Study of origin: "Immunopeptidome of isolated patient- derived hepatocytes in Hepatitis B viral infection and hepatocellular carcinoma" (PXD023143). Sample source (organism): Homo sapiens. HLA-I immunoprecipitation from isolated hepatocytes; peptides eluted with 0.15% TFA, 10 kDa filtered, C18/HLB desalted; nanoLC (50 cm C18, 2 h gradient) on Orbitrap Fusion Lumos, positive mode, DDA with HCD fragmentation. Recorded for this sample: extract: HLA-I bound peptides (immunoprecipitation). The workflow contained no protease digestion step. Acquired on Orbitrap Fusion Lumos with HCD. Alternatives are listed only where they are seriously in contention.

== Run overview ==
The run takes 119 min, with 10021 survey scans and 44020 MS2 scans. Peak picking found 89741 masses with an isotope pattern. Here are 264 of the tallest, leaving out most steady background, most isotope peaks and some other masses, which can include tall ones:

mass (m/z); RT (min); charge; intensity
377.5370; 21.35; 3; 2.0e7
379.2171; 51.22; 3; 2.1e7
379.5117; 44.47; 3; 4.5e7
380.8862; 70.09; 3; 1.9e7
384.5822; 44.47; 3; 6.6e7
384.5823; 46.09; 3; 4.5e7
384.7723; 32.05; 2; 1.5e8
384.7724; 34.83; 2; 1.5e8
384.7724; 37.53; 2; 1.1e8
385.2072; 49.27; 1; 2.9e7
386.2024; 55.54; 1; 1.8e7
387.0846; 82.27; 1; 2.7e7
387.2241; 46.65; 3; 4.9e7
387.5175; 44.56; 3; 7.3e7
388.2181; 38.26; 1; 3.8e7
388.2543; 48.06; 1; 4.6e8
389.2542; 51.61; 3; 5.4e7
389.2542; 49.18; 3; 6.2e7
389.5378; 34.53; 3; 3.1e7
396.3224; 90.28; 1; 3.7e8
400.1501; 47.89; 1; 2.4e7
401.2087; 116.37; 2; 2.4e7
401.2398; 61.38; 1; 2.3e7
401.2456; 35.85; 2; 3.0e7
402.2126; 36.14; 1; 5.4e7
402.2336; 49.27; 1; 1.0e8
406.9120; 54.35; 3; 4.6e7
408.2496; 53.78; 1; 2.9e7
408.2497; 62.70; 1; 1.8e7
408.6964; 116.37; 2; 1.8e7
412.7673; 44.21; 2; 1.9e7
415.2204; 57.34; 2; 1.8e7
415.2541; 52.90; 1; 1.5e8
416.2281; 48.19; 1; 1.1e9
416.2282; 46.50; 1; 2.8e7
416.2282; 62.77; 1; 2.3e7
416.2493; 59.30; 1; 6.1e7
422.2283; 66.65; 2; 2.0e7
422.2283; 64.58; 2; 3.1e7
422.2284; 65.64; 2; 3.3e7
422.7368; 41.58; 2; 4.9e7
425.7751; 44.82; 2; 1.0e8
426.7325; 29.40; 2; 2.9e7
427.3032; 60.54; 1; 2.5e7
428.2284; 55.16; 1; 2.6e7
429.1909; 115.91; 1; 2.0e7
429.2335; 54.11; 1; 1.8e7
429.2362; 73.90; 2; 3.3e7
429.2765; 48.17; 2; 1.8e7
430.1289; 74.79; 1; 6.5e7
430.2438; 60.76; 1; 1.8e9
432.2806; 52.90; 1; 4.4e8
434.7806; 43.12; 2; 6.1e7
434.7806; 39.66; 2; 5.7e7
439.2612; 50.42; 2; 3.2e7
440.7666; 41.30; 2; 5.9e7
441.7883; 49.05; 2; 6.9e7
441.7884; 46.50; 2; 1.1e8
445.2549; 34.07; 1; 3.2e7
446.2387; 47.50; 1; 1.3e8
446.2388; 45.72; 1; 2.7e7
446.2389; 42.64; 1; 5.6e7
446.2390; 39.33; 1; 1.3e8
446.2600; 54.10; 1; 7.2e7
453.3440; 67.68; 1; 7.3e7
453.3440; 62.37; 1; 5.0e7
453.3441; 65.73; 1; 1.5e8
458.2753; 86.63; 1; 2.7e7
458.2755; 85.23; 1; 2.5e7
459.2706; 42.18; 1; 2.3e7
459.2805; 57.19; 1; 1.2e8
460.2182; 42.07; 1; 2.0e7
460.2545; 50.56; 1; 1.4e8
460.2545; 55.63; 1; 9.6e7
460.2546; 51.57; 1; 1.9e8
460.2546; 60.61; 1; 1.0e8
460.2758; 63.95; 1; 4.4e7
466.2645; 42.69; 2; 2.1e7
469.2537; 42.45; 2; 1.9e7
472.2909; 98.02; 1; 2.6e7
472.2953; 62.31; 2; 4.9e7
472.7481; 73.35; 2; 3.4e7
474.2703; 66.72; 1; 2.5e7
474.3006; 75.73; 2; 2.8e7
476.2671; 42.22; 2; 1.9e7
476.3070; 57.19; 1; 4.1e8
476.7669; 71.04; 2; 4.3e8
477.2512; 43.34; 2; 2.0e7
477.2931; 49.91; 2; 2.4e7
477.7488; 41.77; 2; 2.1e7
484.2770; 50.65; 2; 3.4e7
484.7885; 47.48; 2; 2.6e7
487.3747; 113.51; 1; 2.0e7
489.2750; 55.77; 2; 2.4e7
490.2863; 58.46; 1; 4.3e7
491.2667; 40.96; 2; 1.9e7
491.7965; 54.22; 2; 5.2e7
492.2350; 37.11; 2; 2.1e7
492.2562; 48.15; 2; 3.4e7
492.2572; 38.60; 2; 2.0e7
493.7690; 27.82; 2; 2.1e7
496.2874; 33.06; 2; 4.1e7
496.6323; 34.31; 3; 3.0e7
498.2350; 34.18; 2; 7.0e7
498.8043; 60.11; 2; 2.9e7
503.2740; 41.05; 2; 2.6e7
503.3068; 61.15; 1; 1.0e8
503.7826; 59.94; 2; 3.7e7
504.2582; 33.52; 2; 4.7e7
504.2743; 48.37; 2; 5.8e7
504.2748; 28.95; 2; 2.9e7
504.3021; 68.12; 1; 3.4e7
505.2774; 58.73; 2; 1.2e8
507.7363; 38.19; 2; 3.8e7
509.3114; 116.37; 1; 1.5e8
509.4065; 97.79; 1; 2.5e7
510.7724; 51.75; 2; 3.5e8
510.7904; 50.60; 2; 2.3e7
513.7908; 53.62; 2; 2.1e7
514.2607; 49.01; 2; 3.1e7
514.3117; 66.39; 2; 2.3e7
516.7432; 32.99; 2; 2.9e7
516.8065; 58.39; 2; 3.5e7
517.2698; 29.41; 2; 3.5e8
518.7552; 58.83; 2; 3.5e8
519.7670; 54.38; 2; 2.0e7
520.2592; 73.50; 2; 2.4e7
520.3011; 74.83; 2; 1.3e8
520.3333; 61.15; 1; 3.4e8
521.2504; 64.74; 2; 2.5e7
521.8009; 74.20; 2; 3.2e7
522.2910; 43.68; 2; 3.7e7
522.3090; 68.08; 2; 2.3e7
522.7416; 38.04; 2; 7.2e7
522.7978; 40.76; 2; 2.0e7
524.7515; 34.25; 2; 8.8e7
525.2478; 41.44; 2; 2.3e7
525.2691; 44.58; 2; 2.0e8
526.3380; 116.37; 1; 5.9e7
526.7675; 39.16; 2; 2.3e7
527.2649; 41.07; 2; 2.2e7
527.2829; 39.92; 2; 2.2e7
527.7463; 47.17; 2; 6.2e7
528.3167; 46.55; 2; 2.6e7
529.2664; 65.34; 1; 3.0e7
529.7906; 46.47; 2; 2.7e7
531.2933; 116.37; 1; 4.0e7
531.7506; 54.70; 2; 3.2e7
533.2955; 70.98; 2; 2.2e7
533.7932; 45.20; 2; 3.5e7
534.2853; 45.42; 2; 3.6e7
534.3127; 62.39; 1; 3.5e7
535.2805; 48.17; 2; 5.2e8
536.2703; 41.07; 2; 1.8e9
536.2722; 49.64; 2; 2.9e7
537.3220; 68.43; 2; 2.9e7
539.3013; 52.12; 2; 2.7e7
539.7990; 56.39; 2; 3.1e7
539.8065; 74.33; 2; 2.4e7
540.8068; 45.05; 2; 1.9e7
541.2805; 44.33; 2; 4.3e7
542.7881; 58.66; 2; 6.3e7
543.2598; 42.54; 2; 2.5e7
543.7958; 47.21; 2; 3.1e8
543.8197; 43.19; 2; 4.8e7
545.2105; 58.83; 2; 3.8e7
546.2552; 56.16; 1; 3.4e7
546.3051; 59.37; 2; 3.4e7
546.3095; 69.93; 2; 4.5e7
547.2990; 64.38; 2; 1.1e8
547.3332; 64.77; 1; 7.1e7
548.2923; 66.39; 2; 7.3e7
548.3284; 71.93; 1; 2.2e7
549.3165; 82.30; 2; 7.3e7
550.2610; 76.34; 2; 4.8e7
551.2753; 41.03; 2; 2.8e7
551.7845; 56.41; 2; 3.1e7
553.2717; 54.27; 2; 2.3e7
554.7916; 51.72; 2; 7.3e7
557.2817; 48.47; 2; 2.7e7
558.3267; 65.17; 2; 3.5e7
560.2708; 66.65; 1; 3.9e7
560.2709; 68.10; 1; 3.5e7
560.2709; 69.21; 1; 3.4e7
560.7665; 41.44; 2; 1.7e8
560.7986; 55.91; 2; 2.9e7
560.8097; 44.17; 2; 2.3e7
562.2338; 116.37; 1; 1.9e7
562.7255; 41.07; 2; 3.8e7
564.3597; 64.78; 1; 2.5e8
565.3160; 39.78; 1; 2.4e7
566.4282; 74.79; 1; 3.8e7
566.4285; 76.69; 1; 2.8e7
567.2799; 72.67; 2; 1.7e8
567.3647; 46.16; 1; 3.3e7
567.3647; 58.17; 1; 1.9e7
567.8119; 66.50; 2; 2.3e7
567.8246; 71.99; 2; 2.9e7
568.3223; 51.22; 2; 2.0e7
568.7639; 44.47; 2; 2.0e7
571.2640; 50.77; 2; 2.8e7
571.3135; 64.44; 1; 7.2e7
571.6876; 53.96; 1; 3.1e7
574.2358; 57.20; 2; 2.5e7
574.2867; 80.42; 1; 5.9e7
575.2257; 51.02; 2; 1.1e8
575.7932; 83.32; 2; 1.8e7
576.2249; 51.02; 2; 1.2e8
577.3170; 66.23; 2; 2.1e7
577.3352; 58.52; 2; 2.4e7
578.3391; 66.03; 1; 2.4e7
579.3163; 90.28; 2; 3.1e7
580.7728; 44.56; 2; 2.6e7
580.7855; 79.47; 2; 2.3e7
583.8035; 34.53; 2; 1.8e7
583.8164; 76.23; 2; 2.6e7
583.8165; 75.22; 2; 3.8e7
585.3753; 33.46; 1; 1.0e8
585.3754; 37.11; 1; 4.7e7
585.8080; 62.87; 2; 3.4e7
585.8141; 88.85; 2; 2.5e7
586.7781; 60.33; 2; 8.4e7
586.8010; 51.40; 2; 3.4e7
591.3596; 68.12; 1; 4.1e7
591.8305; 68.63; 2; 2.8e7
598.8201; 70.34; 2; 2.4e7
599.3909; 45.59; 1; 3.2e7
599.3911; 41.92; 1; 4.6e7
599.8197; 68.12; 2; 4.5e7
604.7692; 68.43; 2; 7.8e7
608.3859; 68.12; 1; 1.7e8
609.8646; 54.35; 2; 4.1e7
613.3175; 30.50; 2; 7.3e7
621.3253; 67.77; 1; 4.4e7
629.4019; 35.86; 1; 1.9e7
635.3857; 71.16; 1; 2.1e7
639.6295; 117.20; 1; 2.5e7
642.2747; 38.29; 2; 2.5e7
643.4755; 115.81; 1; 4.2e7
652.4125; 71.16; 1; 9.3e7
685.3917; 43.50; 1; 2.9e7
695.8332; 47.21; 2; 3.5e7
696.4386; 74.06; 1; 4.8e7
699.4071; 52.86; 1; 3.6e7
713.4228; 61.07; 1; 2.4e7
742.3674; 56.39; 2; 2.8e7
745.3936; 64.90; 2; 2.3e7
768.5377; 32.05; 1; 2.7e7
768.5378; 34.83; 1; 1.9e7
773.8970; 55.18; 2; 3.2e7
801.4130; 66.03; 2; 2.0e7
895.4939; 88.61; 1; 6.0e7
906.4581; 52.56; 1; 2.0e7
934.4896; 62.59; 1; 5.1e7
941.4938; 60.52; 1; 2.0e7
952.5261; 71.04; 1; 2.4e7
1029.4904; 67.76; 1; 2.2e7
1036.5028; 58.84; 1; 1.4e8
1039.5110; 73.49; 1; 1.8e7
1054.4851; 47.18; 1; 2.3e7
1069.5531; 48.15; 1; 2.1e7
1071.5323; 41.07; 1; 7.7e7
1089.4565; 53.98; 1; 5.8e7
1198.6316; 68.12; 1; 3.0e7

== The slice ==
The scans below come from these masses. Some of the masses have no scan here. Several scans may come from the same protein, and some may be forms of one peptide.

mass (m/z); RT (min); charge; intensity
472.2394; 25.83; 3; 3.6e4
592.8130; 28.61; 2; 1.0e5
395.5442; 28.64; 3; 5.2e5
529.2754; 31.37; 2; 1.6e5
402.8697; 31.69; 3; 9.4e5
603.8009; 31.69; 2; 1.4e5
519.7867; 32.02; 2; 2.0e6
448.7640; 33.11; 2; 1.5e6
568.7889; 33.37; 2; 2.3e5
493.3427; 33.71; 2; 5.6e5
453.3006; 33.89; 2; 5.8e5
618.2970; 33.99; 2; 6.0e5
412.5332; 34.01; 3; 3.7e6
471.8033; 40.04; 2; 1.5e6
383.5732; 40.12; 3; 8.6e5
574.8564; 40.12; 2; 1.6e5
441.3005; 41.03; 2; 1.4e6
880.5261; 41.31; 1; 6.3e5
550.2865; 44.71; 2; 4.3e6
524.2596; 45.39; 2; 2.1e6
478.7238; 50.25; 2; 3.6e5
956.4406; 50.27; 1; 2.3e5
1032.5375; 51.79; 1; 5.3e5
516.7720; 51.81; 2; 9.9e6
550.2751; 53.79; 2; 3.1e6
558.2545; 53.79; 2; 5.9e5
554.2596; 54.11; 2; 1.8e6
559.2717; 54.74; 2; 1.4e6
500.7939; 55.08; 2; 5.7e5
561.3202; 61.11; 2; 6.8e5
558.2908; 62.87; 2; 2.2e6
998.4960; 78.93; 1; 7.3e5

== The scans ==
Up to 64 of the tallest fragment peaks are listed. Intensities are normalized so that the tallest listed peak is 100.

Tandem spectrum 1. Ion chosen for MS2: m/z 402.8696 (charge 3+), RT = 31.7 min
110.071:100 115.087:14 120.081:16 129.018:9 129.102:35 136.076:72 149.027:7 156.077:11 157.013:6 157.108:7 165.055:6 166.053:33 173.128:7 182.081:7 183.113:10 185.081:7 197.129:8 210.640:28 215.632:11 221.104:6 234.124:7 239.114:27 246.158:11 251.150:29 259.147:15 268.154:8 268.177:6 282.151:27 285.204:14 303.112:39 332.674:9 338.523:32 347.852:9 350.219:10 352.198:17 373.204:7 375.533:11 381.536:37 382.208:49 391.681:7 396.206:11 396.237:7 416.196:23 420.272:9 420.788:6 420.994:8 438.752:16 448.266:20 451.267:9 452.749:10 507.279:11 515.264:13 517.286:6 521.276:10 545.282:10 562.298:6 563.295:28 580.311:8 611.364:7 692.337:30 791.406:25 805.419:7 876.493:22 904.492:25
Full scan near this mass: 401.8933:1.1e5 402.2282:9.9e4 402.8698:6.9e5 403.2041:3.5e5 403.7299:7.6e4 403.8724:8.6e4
Candidate: RKYDEVLHM[Oxidation]
Assignment confidence: 99%
Other contenders: none
Fragment annotation: H immonium at 110.07; Y immonium at 136.08; y1 at 166.05; b3-18^2 at 215.63; y2-64 at 239.11; int. LH at 251.15; b2-17 at 268.18; b4^2 at 282.15; b2 at 285.20; y2 at 303.11; int. VLH at 350.22; y3-64 at 352.20; precursor-64^3 at 381.54; b6^2 at 396.21; y3 at 416.20; a3 at 420.27; b3 at 448.27; y4-64 at 451.27; b7^2 at 452.75; y4 at 515.26; b8^2 at 521.28; b4-18 at 545.28; b4 at 563.30; y5-64 at 580.31; b5 at 692.34; b6 at 791.41; a7 at 876.49; b7 at 904.49

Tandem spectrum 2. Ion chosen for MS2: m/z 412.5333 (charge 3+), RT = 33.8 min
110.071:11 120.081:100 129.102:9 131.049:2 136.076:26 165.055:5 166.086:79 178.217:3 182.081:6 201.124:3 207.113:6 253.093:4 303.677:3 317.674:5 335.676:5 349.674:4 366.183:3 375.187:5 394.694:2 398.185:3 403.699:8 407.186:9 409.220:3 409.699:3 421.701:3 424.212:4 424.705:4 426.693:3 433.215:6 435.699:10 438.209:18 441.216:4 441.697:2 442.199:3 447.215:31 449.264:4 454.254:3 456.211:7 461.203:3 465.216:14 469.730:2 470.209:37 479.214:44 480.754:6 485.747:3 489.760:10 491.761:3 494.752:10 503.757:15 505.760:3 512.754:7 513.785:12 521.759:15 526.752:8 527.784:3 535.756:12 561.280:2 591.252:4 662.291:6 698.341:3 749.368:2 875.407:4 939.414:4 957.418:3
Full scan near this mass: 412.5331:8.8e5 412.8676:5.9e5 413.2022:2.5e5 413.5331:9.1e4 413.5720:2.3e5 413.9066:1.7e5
Candidate: RKM[Oxidation]EHDGSLF
Assignment confidence: 99%
Other contenders: none
Fragment annotation: H immonium at 110.07; F immonium at 120.08; y1 at 166.09; int. SL at 201.12; int. HD at 253.09; b5^2 at 349.67; b6-18^2 at 398.19; b6^2 at 407.19; b7-18^2 at 426.69; b7^2 at 435.70; b8-18^2 at 470.21; b8^2 at 479.21; b9-18^2 at 526.75; b9^2 at 535.76; b4 at 561.28; b5 at 698.34; b6-64 at 749.37; b8-18 at 939.41; b8 at 957.42

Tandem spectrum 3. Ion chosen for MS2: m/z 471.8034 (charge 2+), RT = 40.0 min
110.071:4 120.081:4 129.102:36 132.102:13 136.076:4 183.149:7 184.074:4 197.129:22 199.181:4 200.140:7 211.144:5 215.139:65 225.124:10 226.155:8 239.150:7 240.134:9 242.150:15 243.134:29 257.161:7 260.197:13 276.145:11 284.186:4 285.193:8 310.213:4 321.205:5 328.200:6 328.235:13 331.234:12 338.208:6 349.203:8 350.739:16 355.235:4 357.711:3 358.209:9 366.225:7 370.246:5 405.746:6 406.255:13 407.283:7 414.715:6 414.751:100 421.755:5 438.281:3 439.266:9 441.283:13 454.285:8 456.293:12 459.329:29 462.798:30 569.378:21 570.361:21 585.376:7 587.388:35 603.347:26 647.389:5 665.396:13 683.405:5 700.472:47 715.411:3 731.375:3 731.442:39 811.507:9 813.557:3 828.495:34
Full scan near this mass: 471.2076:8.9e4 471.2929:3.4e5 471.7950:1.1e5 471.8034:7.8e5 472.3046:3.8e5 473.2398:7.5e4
Candidate: ELIQKAKL
Assignment confidence: 98%
Other contenders: none
Fragment annotation: y1 at 132.10; int. KA at 200.14; a2 at 215.14; b2-18 at 225.12; int. IQ at 242.15; b2 at 243.13; int. QK at 257.16; y2 at 260.20; int. QKA at 328.20; int. KAK at 328.24; y3 at 331.23; b3-18 at 338.21; y6^2 at 350.74; int. LIQ at 355.24; int. IQK at 370.25; b7^2 at 406.26; y7^2 at 407.28; int. IQKA at 441.28; int. QKAK at 456.29; y4 at 459.33; precursor-18^2 at 462.80; y5-17 at 570.36; y5 at 587.39; b6-18 at 665.40; b6 at 683.41; y6 at 700.47; b7 at 811.51; y7 at 813.56

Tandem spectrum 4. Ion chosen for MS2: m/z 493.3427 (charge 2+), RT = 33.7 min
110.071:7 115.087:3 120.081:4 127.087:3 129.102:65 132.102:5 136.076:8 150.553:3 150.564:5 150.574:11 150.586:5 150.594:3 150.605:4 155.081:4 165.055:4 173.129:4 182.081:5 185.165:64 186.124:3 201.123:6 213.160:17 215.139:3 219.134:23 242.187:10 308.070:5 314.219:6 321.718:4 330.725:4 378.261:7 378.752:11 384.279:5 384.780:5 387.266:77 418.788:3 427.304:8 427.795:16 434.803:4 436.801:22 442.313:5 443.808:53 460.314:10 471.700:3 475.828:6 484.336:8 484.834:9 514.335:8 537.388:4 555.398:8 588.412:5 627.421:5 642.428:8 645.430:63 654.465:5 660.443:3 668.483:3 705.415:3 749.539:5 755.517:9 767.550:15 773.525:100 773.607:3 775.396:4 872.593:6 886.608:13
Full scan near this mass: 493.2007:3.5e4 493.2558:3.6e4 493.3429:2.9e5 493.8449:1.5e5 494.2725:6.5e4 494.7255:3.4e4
Candidate: VLKGKKLSL
Assignment confidence: 99%
Other contenders: none
Fragment annotation: y1 at 132.10; a2 at 185.17; int. KG at 186.12; y2-18 at 201.12; b2 at 213.16; y2 at 219.13; int. LK at 242.19; int. KGK at 314.22; y7-18^2 at 378.26; y7-17^2 at 378.75; b7^2 at 384.28; y7^2 at 387.27; b8-18^2 at 418.79; int. LKGK at 427.30; b8^2 at 427.80; y8-18^2 at 434.80; int. KGKK at 442.31; y8^2 at 443.81; y4 at 460.31; precursor-18^2 at 484.34; precursor-17^2 at 484.83; y5 at 588.41; y6-18 at 627.42; y6 at 645.43; b6 at 654.47; b7-18 at 749.54; y7-18 at 755.52; b7 at 767.55; y7 at 773.53; y8 at 886.61

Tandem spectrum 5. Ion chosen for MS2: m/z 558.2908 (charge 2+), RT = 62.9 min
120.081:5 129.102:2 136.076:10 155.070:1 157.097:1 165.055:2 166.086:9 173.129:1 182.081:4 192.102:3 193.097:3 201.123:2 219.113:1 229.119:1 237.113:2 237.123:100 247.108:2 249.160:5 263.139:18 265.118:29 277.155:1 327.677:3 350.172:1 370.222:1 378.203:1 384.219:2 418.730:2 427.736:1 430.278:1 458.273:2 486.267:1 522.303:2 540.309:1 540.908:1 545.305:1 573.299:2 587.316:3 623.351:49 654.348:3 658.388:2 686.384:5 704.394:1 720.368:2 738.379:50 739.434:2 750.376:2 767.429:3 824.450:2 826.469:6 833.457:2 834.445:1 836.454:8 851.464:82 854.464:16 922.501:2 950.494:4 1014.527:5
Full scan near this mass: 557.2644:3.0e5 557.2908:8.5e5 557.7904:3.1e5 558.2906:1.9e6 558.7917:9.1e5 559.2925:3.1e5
Candidate: TYIDTRTVF
Assignment confidence: 99%
Other contenders: none
Fragment annotation: F immonium at 120.08; Y immonium at 136.08; y1 at 166.09; int. TV-28 at 173.13; int. TV at 201.12; int. ID at 229.12; a2 at 237.12; b2-18 at 247.11; int. YI-28 at 249.16; b2 at 265.12; int. YI at 277.16; b3 at 378.20; int. TRTV at 458.27; int. IDTR at 486.27; y4 at 522.30; y5 at 623.35; y6-18 at 720.37; y6 at 738.38; b6 at 750.38; y7-18 at 833.46; y7 at 851.46; a8 at 922.50; b8 at 950.49; y8 at 1014.53

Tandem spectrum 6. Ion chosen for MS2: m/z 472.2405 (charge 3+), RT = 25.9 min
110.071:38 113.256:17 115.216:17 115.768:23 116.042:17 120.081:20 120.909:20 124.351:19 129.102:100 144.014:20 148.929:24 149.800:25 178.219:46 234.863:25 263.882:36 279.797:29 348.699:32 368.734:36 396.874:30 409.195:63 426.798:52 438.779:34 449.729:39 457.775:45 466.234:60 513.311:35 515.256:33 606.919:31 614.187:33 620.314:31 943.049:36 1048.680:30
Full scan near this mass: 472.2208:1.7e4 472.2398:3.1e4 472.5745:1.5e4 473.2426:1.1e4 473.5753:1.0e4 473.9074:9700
Candidate: unassigned

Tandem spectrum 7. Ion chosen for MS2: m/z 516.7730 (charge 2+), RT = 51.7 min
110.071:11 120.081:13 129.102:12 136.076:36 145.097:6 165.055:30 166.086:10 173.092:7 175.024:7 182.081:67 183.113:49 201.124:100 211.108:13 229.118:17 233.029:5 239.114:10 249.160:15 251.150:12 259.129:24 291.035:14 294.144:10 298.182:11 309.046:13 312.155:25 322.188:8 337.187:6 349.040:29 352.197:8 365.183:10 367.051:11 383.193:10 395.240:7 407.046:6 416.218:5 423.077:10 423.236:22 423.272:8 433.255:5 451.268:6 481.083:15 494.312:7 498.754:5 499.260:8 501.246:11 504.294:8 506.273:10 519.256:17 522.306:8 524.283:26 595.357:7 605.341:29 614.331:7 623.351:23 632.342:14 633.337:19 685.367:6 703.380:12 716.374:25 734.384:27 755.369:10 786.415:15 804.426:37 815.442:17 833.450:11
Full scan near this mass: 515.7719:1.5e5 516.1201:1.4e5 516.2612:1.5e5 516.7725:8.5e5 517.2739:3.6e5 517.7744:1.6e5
Candidate: EVTALHTVY
Assignment confidence: 99%
Other contenders: none
Fragment annotation: H immonium at 110.07; Y immonium at 136.08; int. TA-28 at 145.10; int. TA at 173.09; y1 at 182.08; a2 at 201.12; b2-18 at 211.11; b2 at 229.12; int. HT at 239.11; int. LH at 251.15; b3-18 at 312.16; int. ALH at 322.19; int. LHT at 352.20; b4-18 at 383.19; int. TALH at 423.24; int. LHTV at 451.27; y4-18 at 501.25; y4 at 519.26; y5-18 at 614.33; y5 at 632.34; b6-18 at 633.34; y6-18 at 685.37; y6 at 703.38; b7-18 at 734.38; y7-18 at 786.42; y7 at 804.43; b8-18 at 833.45

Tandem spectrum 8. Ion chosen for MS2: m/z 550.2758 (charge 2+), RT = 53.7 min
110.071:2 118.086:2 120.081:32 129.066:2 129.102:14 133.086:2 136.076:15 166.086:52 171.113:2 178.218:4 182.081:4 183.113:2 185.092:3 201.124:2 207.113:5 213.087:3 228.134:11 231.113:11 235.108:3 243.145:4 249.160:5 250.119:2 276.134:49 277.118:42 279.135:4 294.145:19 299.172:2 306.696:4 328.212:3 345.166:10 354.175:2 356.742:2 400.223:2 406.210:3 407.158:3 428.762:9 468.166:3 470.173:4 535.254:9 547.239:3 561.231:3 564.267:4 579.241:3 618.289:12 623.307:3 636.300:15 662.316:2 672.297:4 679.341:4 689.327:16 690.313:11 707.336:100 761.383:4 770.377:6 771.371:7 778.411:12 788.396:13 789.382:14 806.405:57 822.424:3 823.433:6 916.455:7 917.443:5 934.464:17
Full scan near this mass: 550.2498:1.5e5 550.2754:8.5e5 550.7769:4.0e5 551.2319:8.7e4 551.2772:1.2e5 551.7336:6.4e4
Candidate: KNYETAVQF
Assignment confidence: 99%
Other contenders: none
Fragment annotation: F immonium at 120.08; Y immonium at 136.08; y1 at 166.09; int. AV at 171.11; int. VQ at 228.13; b2 at 243.15; y2-18 at 276.13; y2-17 at 277.12; y2 at 294.15; int. AVQ at 299.17; b6-18^2 at 345.17; b6^2 at 354.18; int. TAVQ at 400.22; b3 at 406.21; int. NYE at 407.16; b4 at 535.25; b5-18 at 618.29; b5 at 636.30; a6 at 679.34; b6-18 at 689.33; b6-17 at 690.31; b6 at 707.34; a7 at 778.41; b7-18 at 788.40; b7-17 at 789.38; b7 at 806.41; b8-18 at 916.46; b8-17 at 917.44; b8 at 934.46

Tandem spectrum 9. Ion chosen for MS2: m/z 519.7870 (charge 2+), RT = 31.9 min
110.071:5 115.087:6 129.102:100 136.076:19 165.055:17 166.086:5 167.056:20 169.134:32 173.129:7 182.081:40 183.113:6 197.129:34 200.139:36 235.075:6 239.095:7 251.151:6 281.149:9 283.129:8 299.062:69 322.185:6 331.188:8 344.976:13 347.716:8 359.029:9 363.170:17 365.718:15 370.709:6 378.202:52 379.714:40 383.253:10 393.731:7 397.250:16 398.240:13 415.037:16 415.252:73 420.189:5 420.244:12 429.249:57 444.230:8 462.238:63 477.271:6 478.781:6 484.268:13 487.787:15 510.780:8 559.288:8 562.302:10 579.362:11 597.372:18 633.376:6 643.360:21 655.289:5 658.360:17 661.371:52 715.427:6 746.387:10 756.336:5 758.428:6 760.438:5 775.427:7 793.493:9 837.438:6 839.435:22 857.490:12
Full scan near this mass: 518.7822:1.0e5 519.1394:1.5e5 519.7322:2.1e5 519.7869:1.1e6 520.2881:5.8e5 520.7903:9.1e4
Candidate: AKSM[Oxidation]KVPVY
Assignment confidence: 99%
Other contenders: none
Fragment annotation: Y immonium at 136.08; y1 at 182.08; b2-17 at 183.11; b2 at 200.14; y2 at 281.15; b6-18^2 at 322.19; b6^2 at 331.19; int. KSM[Oxidation] at 363.17; b7-18^2 at 370.71; y3 at 378.20; b7^2 at 379.71; b8-18^2 at 420.24; b8^2 at 429.25; int. SM[Oxidation]KV at 462.24; y4 at 477.27; y8^2 at 484.27; precursor-64^2 at 487.79; precursor-18^2 at 510.78; b5 at 562.30; b6-64 at 597.37; a6 at 633.38; b6-18 at 643.36; b6 at 661.37; b7 at 758.43; b8-64 at 793.49; y7 at 839.44; b8 at 857.49

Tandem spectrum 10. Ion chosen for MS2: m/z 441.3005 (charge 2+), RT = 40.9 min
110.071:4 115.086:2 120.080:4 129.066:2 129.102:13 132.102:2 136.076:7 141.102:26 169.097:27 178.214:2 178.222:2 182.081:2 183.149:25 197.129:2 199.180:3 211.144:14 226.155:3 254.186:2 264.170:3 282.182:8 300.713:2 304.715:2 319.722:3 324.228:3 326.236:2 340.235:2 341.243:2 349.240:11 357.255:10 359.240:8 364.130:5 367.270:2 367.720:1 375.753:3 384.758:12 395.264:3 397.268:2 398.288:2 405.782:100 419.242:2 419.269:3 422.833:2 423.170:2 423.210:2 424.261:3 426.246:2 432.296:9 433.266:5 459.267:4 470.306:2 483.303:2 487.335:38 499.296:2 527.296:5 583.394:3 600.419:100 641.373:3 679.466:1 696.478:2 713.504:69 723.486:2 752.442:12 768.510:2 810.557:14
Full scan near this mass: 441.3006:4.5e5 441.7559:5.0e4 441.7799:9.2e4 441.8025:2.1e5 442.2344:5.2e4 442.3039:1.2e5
Candidate: APILKRAL
Assignment confidence: 99%
Other contenders: none
Fragment annotation: y1 at 132.10; a2 at 141.10; b2 at 169.10; int. PI-28 at 183.15; int. PI at 211.14; a3 at 254.19; b3-18 at 264.17; b3 at 282.18; y5^2 at 300.71; int. PIL at 324.23; b6^2 at 340.24; y6^2 at 357.26; y3 at 359.24; a4 at 367.27; b7^2 at 375.75; b4 at 395.26; y7-17^2 at 397.27; int. LKR at 398.29; y7^2 at 405.78; precursor-18^2 at 432.30; y4-17 at 470.31; y4 at 487.34; y5-17 at 583.39; y5 at 600.42; b6 at 679.47; y6-17 at 696.48; y6 at 713.50; y7 at 810.56

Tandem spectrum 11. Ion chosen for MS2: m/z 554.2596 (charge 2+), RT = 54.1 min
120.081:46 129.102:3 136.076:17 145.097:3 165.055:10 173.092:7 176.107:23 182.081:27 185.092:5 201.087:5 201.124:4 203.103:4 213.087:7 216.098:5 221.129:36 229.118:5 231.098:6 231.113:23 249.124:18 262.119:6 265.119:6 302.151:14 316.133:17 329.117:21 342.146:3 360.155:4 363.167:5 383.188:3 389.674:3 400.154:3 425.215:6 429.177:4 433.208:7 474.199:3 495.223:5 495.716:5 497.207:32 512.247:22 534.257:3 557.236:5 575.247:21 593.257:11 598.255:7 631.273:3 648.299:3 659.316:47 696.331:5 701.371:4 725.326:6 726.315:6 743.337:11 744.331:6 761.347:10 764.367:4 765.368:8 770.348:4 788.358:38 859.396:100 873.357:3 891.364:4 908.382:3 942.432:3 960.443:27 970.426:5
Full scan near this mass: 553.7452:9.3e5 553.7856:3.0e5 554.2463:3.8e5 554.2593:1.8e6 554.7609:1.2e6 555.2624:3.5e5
Candidate: FTAEFSSRY
Assignment confidence: 98%
Other contenders: none
Fragment annotation: F immonium at 120.08; Y immonium at 136.08; int. TA-28 at 145.10; int. TA at 173.09; y1 at 182.08; int. AE at 201.09; a2 at 221.13; b2-18 at 231.11; b2 at 249.12; b3-18 at 302.15; y3 at 425.22; y4-17 at 495.22; y4 at 512.25; y5 at 659.32; y6 at 788.36; y7 at 859.40; y8-18 at 942.43; y8 at 960.44

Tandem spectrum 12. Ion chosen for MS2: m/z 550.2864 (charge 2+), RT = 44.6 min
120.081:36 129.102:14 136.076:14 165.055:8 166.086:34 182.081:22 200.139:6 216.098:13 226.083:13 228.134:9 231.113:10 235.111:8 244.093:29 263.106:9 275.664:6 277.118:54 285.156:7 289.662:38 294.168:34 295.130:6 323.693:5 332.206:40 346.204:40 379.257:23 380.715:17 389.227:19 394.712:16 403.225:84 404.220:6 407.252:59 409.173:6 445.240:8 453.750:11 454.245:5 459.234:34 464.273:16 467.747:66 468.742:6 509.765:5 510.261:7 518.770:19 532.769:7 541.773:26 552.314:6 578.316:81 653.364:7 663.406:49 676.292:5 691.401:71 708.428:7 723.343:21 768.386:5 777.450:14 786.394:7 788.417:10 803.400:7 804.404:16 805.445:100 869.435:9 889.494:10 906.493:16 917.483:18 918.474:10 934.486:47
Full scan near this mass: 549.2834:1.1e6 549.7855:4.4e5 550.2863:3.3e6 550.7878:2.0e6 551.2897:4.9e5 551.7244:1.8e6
Candidate: RHIGNLNEF
Assignment confidence: 99%
Other contenders: none
Fragment annotation: F immonium at 120.08; y1 at 166.09; int. NL-28 at 200.14; int. NE-28 at 216.10; int. NE-18 at 226.08; int. NL at 228.13; int. NE at 244.09; y2-18 at 277.12; int. IGN at 285.16; b5^2 at 289.66; b2 at 294.17; y2 at 295.13; b6^2 at 346.20; a3 at 379.26; b7-17^2 at 394.71; b7^2 at 403.23; b3 at 407.25; y3 at 409.17; b8-17^2 at 459.23; b4 at 464.27; b8^2 at 467.75; precursor-17^2 at 541.77; b5 at 578.32; a6 at 663.41; y6-17 at 676.29; b6 at 691.40; a7 at 777.45; b7-17 at 788.42; b7 at 805.45; a8 at 906.49; b8 at 934.49

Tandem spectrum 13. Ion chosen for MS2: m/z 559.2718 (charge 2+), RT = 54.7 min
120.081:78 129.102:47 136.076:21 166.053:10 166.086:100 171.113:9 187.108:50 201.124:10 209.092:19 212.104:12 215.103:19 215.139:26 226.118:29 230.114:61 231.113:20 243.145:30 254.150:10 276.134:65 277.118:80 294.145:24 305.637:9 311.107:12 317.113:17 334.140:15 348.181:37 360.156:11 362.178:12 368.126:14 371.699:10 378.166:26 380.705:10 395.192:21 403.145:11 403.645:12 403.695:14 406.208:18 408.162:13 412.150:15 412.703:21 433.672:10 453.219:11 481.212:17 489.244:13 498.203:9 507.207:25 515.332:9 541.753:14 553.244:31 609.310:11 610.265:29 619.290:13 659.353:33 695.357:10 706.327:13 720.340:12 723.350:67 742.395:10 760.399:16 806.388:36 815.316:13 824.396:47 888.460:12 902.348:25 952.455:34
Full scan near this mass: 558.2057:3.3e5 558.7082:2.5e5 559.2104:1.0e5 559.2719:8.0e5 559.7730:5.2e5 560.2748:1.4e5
Candidate: NKYM[Oxidation]GLTQF
Assignment confidence: 99%
Other contenders: none
Fragment annotation: F immonium at 120.08; Y immonium at 136.08; y1 at 166.09; int. GL at 171.11; int. TQ-18 at 212.10; int. LT at 215.14; b2-17 at 226.12; int. TQ at 230.11; b2 at 243.15; y2-18 at 276.13; y2-17 at 277.12; y2 at 294.15; b5^2 at 305.64; int. YM[Oxidation] at 311.11; b6^2 at 362.18; int. YM[Oxidation]G at 368.13; y3-17 at 378.17; y3 at 395.19; b7-18^2 at 403.70; b3 at 406.21; b7^2 at 412.70; int. YM[Oxidation]GL at 481.21; b4-64 at 489.24; b4 at 553.24; b5 at 610.27; b6-64 at 659.35; a6 at 695.36; b6-17 at 706.33; b6 at 723.35; b7-64 at 760.40; b7-18 at 806.39; b7 at 824.40; b8-64 at 888.46; b8 at 952.46

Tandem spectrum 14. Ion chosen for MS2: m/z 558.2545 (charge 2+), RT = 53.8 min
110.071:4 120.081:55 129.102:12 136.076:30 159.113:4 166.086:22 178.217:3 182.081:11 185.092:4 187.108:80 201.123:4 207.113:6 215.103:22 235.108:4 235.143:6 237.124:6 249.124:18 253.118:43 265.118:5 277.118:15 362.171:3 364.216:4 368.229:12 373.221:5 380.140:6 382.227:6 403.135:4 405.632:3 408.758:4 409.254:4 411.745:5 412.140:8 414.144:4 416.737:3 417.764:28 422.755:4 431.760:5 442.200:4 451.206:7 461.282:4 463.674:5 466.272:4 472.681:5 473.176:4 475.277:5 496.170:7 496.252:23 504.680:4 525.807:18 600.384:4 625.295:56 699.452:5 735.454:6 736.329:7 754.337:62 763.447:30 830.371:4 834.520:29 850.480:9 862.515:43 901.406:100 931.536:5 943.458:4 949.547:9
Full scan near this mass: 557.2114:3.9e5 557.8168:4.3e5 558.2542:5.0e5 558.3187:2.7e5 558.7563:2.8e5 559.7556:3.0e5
Candidate: DVFEETRGY
Assignment confidence: 99%
Other contenders: none
Fragment annotation: F immonium at 120.08; Y immonium at 136.08; y1 at 182.08; a2 at 187.11; b2 at 215.10; int. FE-28 at 249.12; int. FE at 277.12; b3 at 362.17; y7-18^2 at 442.20; y7^2 at 451.21; y4 at 496.25; y5 at 625.30; y6-18 at 736.33; y6 at 754.34; y7 at 901.41
Likely interfering peptide: RKITTYVSF, charge 2, m/z 557.82; its peaks: y1 at 166.09; y2 at 253.12; b5 at 600.38; b6 at 763.45; b7 at 862.52; b8 at 949.55

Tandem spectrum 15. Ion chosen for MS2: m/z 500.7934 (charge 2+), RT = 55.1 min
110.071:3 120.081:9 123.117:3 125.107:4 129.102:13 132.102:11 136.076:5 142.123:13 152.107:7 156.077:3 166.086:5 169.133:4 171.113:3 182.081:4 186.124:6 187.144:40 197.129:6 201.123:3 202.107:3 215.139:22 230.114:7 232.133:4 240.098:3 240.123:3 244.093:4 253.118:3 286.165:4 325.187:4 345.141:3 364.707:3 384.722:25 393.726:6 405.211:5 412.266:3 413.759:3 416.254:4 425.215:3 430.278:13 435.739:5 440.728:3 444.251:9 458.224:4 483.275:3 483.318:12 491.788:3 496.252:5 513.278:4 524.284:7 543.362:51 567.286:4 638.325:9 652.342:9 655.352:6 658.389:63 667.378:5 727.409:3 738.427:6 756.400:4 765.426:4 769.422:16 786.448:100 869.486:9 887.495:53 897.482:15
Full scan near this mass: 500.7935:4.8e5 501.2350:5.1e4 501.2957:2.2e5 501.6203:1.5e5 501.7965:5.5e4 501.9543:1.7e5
Candidate: LTQDIRAAL
Assignment confidence: 99%
Other contenders: none
Fragment annotation: y1 at 132.10; a2 at 187.14; b2-18 at 197.13; b2 at 215.14; int. TQ at 230.11; int. QD at 244.09; b3-18 at 325.19; int. TQD at 345.14; y7-18^2 at 384.72; y7^2 at 393.73; y4-18 at 412.27; y4 at 430.28; y8-17^2 at 435.74; y8^2 at 444.25; b4 at 458.22; precursor-18^2 at 491.79; int. QDIR at 513.28; y5 at 543.36; y6 at 658.39; b6 at 727.41; y7-17 at 769.42; y7 at 786.45; b8 at 869.49; y8 at 887.50

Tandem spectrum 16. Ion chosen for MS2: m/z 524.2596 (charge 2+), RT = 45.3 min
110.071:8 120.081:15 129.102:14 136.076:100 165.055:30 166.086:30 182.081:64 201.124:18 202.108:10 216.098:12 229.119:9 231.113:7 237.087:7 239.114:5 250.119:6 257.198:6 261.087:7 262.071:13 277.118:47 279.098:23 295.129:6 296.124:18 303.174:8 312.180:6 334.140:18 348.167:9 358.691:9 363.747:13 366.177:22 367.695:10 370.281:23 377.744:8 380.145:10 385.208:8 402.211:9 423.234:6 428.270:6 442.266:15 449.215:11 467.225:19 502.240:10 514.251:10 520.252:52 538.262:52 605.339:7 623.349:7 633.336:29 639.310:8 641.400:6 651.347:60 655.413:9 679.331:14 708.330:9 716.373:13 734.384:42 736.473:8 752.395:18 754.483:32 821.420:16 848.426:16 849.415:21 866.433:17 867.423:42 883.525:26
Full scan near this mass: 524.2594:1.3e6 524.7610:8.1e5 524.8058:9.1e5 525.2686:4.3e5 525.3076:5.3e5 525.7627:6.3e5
Candidate: EVHTALTNY
Assignment confidence: 99%
Other contenders: none
Fragment annotation: H immonium at 110.07; Y immonium at 136.08; y1 at 182.08; a2 at 201.12; int. TN at 216.10; b2 at 229.12; int. HT at 239.11; y2-17 at 279.10; y2 at 296.12; b3-18 at 348.17; b3 at 366.18; b7-18^2 at 367.70; y3-17 at 380.15; int. HTAL at 423.23; b4-18 at 449.22; b4 at 467.23; b5-18 at 520.25; b5 at 538.26; a6 at 623.35; b6-18 at 633.34; b6 at 651.35; b7-18 at 734.38; b7 at 752.40; b8-18 at 848.43; b8-17 at 849.42; b8 at 866.43
Likely interfering peptide: KKIPSTVEF, charge 2, m/z 524.81; its peaks: y1 at 166.09; b2 at 257.20; y2 at 295.13; b3 at 370.28; b6 at 655.41; y6 at 679.33; b7 at 754.48; b8 at 883.53

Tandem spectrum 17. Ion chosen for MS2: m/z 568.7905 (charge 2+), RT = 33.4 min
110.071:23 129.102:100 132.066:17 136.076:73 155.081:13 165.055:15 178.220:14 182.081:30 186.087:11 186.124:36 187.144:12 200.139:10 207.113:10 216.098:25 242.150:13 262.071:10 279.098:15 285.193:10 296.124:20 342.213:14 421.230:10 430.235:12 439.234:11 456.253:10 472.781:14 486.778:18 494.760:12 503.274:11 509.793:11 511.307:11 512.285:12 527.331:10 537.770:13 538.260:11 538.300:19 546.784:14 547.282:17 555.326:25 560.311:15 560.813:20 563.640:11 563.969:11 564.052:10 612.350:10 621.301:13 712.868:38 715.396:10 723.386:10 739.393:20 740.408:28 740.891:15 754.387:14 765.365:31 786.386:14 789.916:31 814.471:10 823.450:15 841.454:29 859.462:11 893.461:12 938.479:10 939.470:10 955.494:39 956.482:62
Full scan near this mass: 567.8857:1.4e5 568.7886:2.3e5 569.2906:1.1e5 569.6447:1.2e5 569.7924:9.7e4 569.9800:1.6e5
Candidate: GKVGNVGQTNY
Assignment confidence: 99%
Other contenders: none
Fragment annotation: Y immonium at 136.08; y1 at 182.08; b2 at 186.12; y2-17 at 279.10; b3 at 285.19; y2 at 296.12; b4 at 342.21; b9^2 at 421.23; b5-17 at 439.23; b5 at 456.25; a6 at 527.33; b6-17 at 538.30; b6 at 555.33; b7 at 612.35; b8-17 at 723.39; b8 at 740.41; b9-18 at 823.45; b9 at 841.45; b10 at 955.49

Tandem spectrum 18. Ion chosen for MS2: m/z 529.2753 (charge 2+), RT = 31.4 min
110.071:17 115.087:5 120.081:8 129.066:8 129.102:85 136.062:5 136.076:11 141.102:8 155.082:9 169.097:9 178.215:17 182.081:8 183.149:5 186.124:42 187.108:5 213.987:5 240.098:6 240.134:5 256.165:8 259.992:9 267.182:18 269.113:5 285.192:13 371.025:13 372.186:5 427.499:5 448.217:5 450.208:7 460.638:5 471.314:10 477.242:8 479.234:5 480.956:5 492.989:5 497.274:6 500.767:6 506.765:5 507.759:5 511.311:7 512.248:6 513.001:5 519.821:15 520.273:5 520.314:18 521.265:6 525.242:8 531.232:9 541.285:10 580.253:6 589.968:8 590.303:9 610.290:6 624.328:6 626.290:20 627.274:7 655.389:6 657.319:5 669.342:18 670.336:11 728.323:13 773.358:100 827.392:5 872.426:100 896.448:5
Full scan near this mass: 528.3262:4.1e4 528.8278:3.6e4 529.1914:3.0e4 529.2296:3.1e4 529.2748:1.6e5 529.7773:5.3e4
Candidate: GKVFSRNSY
Assignment confidence: 99%
Other contenders: none
Fragment annotation: F immonium at 120.08; Y immonium at 136.08; b2-17 at 169.10; y1 at 182.08; b2 at 186.12; b3-18 at 267.18; y2 at 269.11; b3 at 285.19; y8^2 at 500.77; precursor-18^2 at 520.27; y5 at 626.29; y6 at 773.36; y7 at 872.43

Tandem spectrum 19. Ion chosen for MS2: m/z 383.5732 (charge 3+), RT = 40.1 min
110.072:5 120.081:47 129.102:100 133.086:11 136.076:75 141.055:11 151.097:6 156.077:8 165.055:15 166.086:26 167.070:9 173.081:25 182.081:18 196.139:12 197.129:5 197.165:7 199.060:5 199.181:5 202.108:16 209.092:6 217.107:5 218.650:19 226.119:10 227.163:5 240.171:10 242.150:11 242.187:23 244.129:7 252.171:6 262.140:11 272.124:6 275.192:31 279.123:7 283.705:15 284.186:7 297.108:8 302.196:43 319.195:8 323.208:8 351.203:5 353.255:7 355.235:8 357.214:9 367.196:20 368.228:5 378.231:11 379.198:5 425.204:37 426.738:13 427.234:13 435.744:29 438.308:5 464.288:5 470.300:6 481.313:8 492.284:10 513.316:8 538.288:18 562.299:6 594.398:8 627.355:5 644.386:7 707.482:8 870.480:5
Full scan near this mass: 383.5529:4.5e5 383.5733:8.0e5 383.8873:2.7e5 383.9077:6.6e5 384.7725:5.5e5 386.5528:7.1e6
Candidate: KKLQLIKDY
Assignment confidence: 99%
Other contenders: none
Fragment annotation: b2^2 at 129.10; Y immonium at 136.08; y1 at 182.08; b2-17 at 240.17; y2 at 297.11; b3-17 at 353.26; int. LQL at 355.24; int. IKD at 357.21; y3 at 425.20; int. LIKD at 470.30; b4-17 at 481.31; y4 at 538.29; b5-17 at 594.40; b6-17 at 707.48

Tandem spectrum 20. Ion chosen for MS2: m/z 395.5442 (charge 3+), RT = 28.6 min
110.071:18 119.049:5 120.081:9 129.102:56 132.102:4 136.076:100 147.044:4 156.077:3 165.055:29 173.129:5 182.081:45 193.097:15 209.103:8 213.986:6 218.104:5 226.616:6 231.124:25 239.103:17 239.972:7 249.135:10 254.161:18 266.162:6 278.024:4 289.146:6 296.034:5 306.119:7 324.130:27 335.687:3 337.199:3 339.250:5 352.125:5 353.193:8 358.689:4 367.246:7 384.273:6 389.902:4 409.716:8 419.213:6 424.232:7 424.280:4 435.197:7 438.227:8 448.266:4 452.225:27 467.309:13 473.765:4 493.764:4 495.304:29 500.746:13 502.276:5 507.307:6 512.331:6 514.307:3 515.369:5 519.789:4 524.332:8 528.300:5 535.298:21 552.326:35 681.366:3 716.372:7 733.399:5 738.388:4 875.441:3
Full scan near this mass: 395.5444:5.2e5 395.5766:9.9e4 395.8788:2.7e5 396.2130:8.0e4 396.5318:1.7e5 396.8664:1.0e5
Candidate: KHADPRIQGY
Assignment confidence: 99%
Other contenders: none
Fragment annotation: H immonium at 110.07; Y immonium at 136.08; y1 at 182.08; b4-17^2 at 218.10; b4^2 at 226.62; y2 at 239.10; b2-17 at 249.14; b2 at 266.16; int. HAD at 324.13; b3 at 337.20; b6^2 at 353.19; y6-17^2 at 358.69; int. PRI at 367.25; a4 at 424.23; b4-17 at 435.20; b4 at 452.23; b8^2 at 473.77; b9-17^2 at 493.76; int. PRIQ at 495.30; b9^2 at 502.28; int. PRIQG at 552.33; y6-17 at 716.37; y6 at 733.40

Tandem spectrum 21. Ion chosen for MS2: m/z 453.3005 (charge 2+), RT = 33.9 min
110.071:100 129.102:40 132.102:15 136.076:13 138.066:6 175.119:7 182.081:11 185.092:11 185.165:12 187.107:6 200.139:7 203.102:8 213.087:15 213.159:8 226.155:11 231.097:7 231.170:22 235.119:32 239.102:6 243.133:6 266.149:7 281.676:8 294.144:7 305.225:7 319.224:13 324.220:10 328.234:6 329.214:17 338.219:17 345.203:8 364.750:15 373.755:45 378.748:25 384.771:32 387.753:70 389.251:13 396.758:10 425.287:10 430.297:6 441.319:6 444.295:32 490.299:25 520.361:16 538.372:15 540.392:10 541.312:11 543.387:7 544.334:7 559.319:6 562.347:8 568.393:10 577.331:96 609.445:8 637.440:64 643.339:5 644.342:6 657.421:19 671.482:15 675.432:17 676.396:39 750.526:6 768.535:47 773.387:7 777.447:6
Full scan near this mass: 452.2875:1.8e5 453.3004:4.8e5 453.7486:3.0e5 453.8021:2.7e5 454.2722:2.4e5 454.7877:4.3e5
Candidate: HPKAKLVL
Assignment confidence: 99%
Other contenders: none
Fragment annotation: H immonium at 110.07; y1 at 132.10; int. KA at 200.14; y2-18 at 213.16; int. PK at 226.16; y2 at 231.17; b2 at 235.12; b5^2 at 281.68; int. KAK at 328.23; b6-18^2 at 329.21; b6^2 at 338.22; b3-18 at 345.20; b7-18^2 at 378.75; y7^2 at 384.77; b7^2 at 387.75; int. PKAK at 425.29; int. KAKL at 441.32; precursor-18^2 at 444.30; int. PKAKL at 538.37; y5 at 543.39; b5-18 at 544.33; b5 at 562.35; int. PKAKLV at 637.44; b6-18 at 657.42; y6 at 671.48; b6 at 675.43; y7 at 768.54

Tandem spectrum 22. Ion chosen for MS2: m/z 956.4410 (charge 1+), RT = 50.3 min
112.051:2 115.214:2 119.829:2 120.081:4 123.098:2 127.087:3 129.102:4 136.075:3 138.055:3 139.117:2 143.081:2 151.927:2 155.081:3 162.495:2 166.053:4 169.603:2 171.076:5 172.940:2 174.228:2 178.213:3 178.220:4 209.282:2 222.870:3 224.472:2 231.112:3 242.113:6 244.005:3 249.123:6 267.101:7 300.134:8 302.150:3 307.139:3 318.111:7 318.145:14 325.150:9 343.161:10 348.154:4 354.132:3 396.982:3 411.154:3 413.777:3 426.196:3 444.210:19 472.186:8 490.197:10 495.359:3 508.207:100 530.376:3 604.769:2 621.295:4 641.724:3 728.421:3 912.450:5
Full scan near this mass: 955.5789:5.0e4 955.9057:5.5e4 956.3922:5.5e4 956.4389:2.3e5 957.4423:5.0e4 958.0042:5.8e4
Candidate: FTSLPGSTM[Oxidation]
Assignment confidence: 99%
Other contenders: none
Fragment annotation: F immonium at 120.08; int. PG-28 at 127.09; int. PG at 155.08; y1 at 166.05; int. PGS at 242.11; b2 at 249.12; y2 at 267.10; int. PGST at 343.16; y3 at 354.13; y4 at 411.15; y5-64 at 444.21; y5-18 at 490.20; y5 at 508.21; y6 at 621.30

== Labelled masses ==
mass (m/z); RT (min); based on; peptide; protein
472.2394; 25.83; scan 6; unknown; -
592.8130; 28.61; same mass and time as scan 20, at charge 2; KHADPRIQGY; ELOVL1
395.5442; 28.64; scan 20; KHADPRIQGY; ELOVL1
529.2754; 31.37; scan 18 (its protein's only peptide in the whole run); GKVFSRNSY; ZNF83 (rests on one peptide)
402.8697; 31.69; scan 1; RKYDEVLHM[Oxidation]; COPA
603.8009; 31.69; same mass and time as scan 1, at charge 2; RKYDEVLHM[Oxidation]; COPA
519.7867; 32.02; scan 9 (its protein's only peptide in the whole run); AKSM[Oxidation]KVPVY; PGM5 (rests on one peptide)
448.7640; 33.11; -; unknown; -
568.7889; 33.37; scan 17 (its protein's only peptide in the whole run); GKVGNVGQTNY; HSD17B8 (rests on one peptide)
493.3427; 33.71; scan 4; VLKGKKLSL; KDELR2 (or a close relative)
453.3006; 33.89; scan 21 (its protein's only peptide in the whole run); HPKAKLVL; ODC1 (rests on one peptide)
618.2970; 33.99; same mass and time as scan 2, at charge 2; RKM[Oxidation]EHDGSLF; HIF1A
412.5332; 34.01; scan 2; RKM[Oxidation]EHDGSLF; HIF1A
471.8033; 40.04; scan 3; ELIQKAKL; YWHAQ
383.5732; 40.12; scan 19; KKLQLIKDY; YWHAQ
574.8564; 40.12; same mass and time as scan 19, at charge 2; KKLQLIKDY; YWHAQ
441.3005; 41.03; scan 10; APILKRAL; STRIP1 (or a close relative)
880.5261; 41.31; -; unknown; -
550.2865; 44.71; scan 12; RHIGNLNEF; TFR2
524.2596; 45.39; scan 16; EVHTALTNY; HEATR3
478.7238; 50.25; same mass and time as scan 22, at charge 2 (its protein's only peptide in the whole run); FTSLPGSTM[Oxidation]; TFG (rests on one peptide)
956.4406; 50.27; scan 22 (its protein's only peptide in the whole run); FTSLPGSTM[Oxidation]; TFG (rests on one peptide)
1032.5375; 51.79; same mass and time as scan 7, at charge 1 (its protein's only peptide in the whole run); EVTALHTVY; FTCD (rests on one peptide)
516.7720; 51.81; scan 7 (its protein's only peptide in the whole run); EVTALHTVY; FTCD (rests on one peptide)
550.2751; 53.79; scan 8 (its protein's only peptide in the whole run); KNYETAVQF; RAMP2 (rests on one peptide)
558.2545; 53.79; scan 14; DVFEETRGY; HGD
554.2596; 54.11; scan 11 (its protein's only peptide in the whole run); FTAEFSSRY; FAF1 (rests on one peptide)
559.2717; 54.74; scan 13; NKYM[Oxidation]GLTQF; HIF1A
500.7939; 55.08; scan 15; LTQDIRAAL; TFR2
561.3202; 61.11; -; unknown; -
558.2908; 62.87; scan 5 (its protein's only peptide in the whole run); TYIDTRTVF; CAPN6 (rests on one peptide)
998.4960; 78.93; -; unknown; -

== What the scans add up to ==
- Scans 2 and 13: 2 peptides of Hypoxia-inducible factor 1-alpha (HIF1A, Q16665). These scans cover residues 117-125 and 720-729 of its 826 residues.
- Scans 3 and 19: 2 peptides of 14-3-3 protein theta (YWHAQ, P27348). These scans cover residues 5-12 and 74-82 of its 245 residues.
- Scans 12 and 15: 2 peptides of Transferrin receptor protein 2 (TFR2, Q9UP52). These scans cover residues 175-183 and 652-660 of its 801 residues.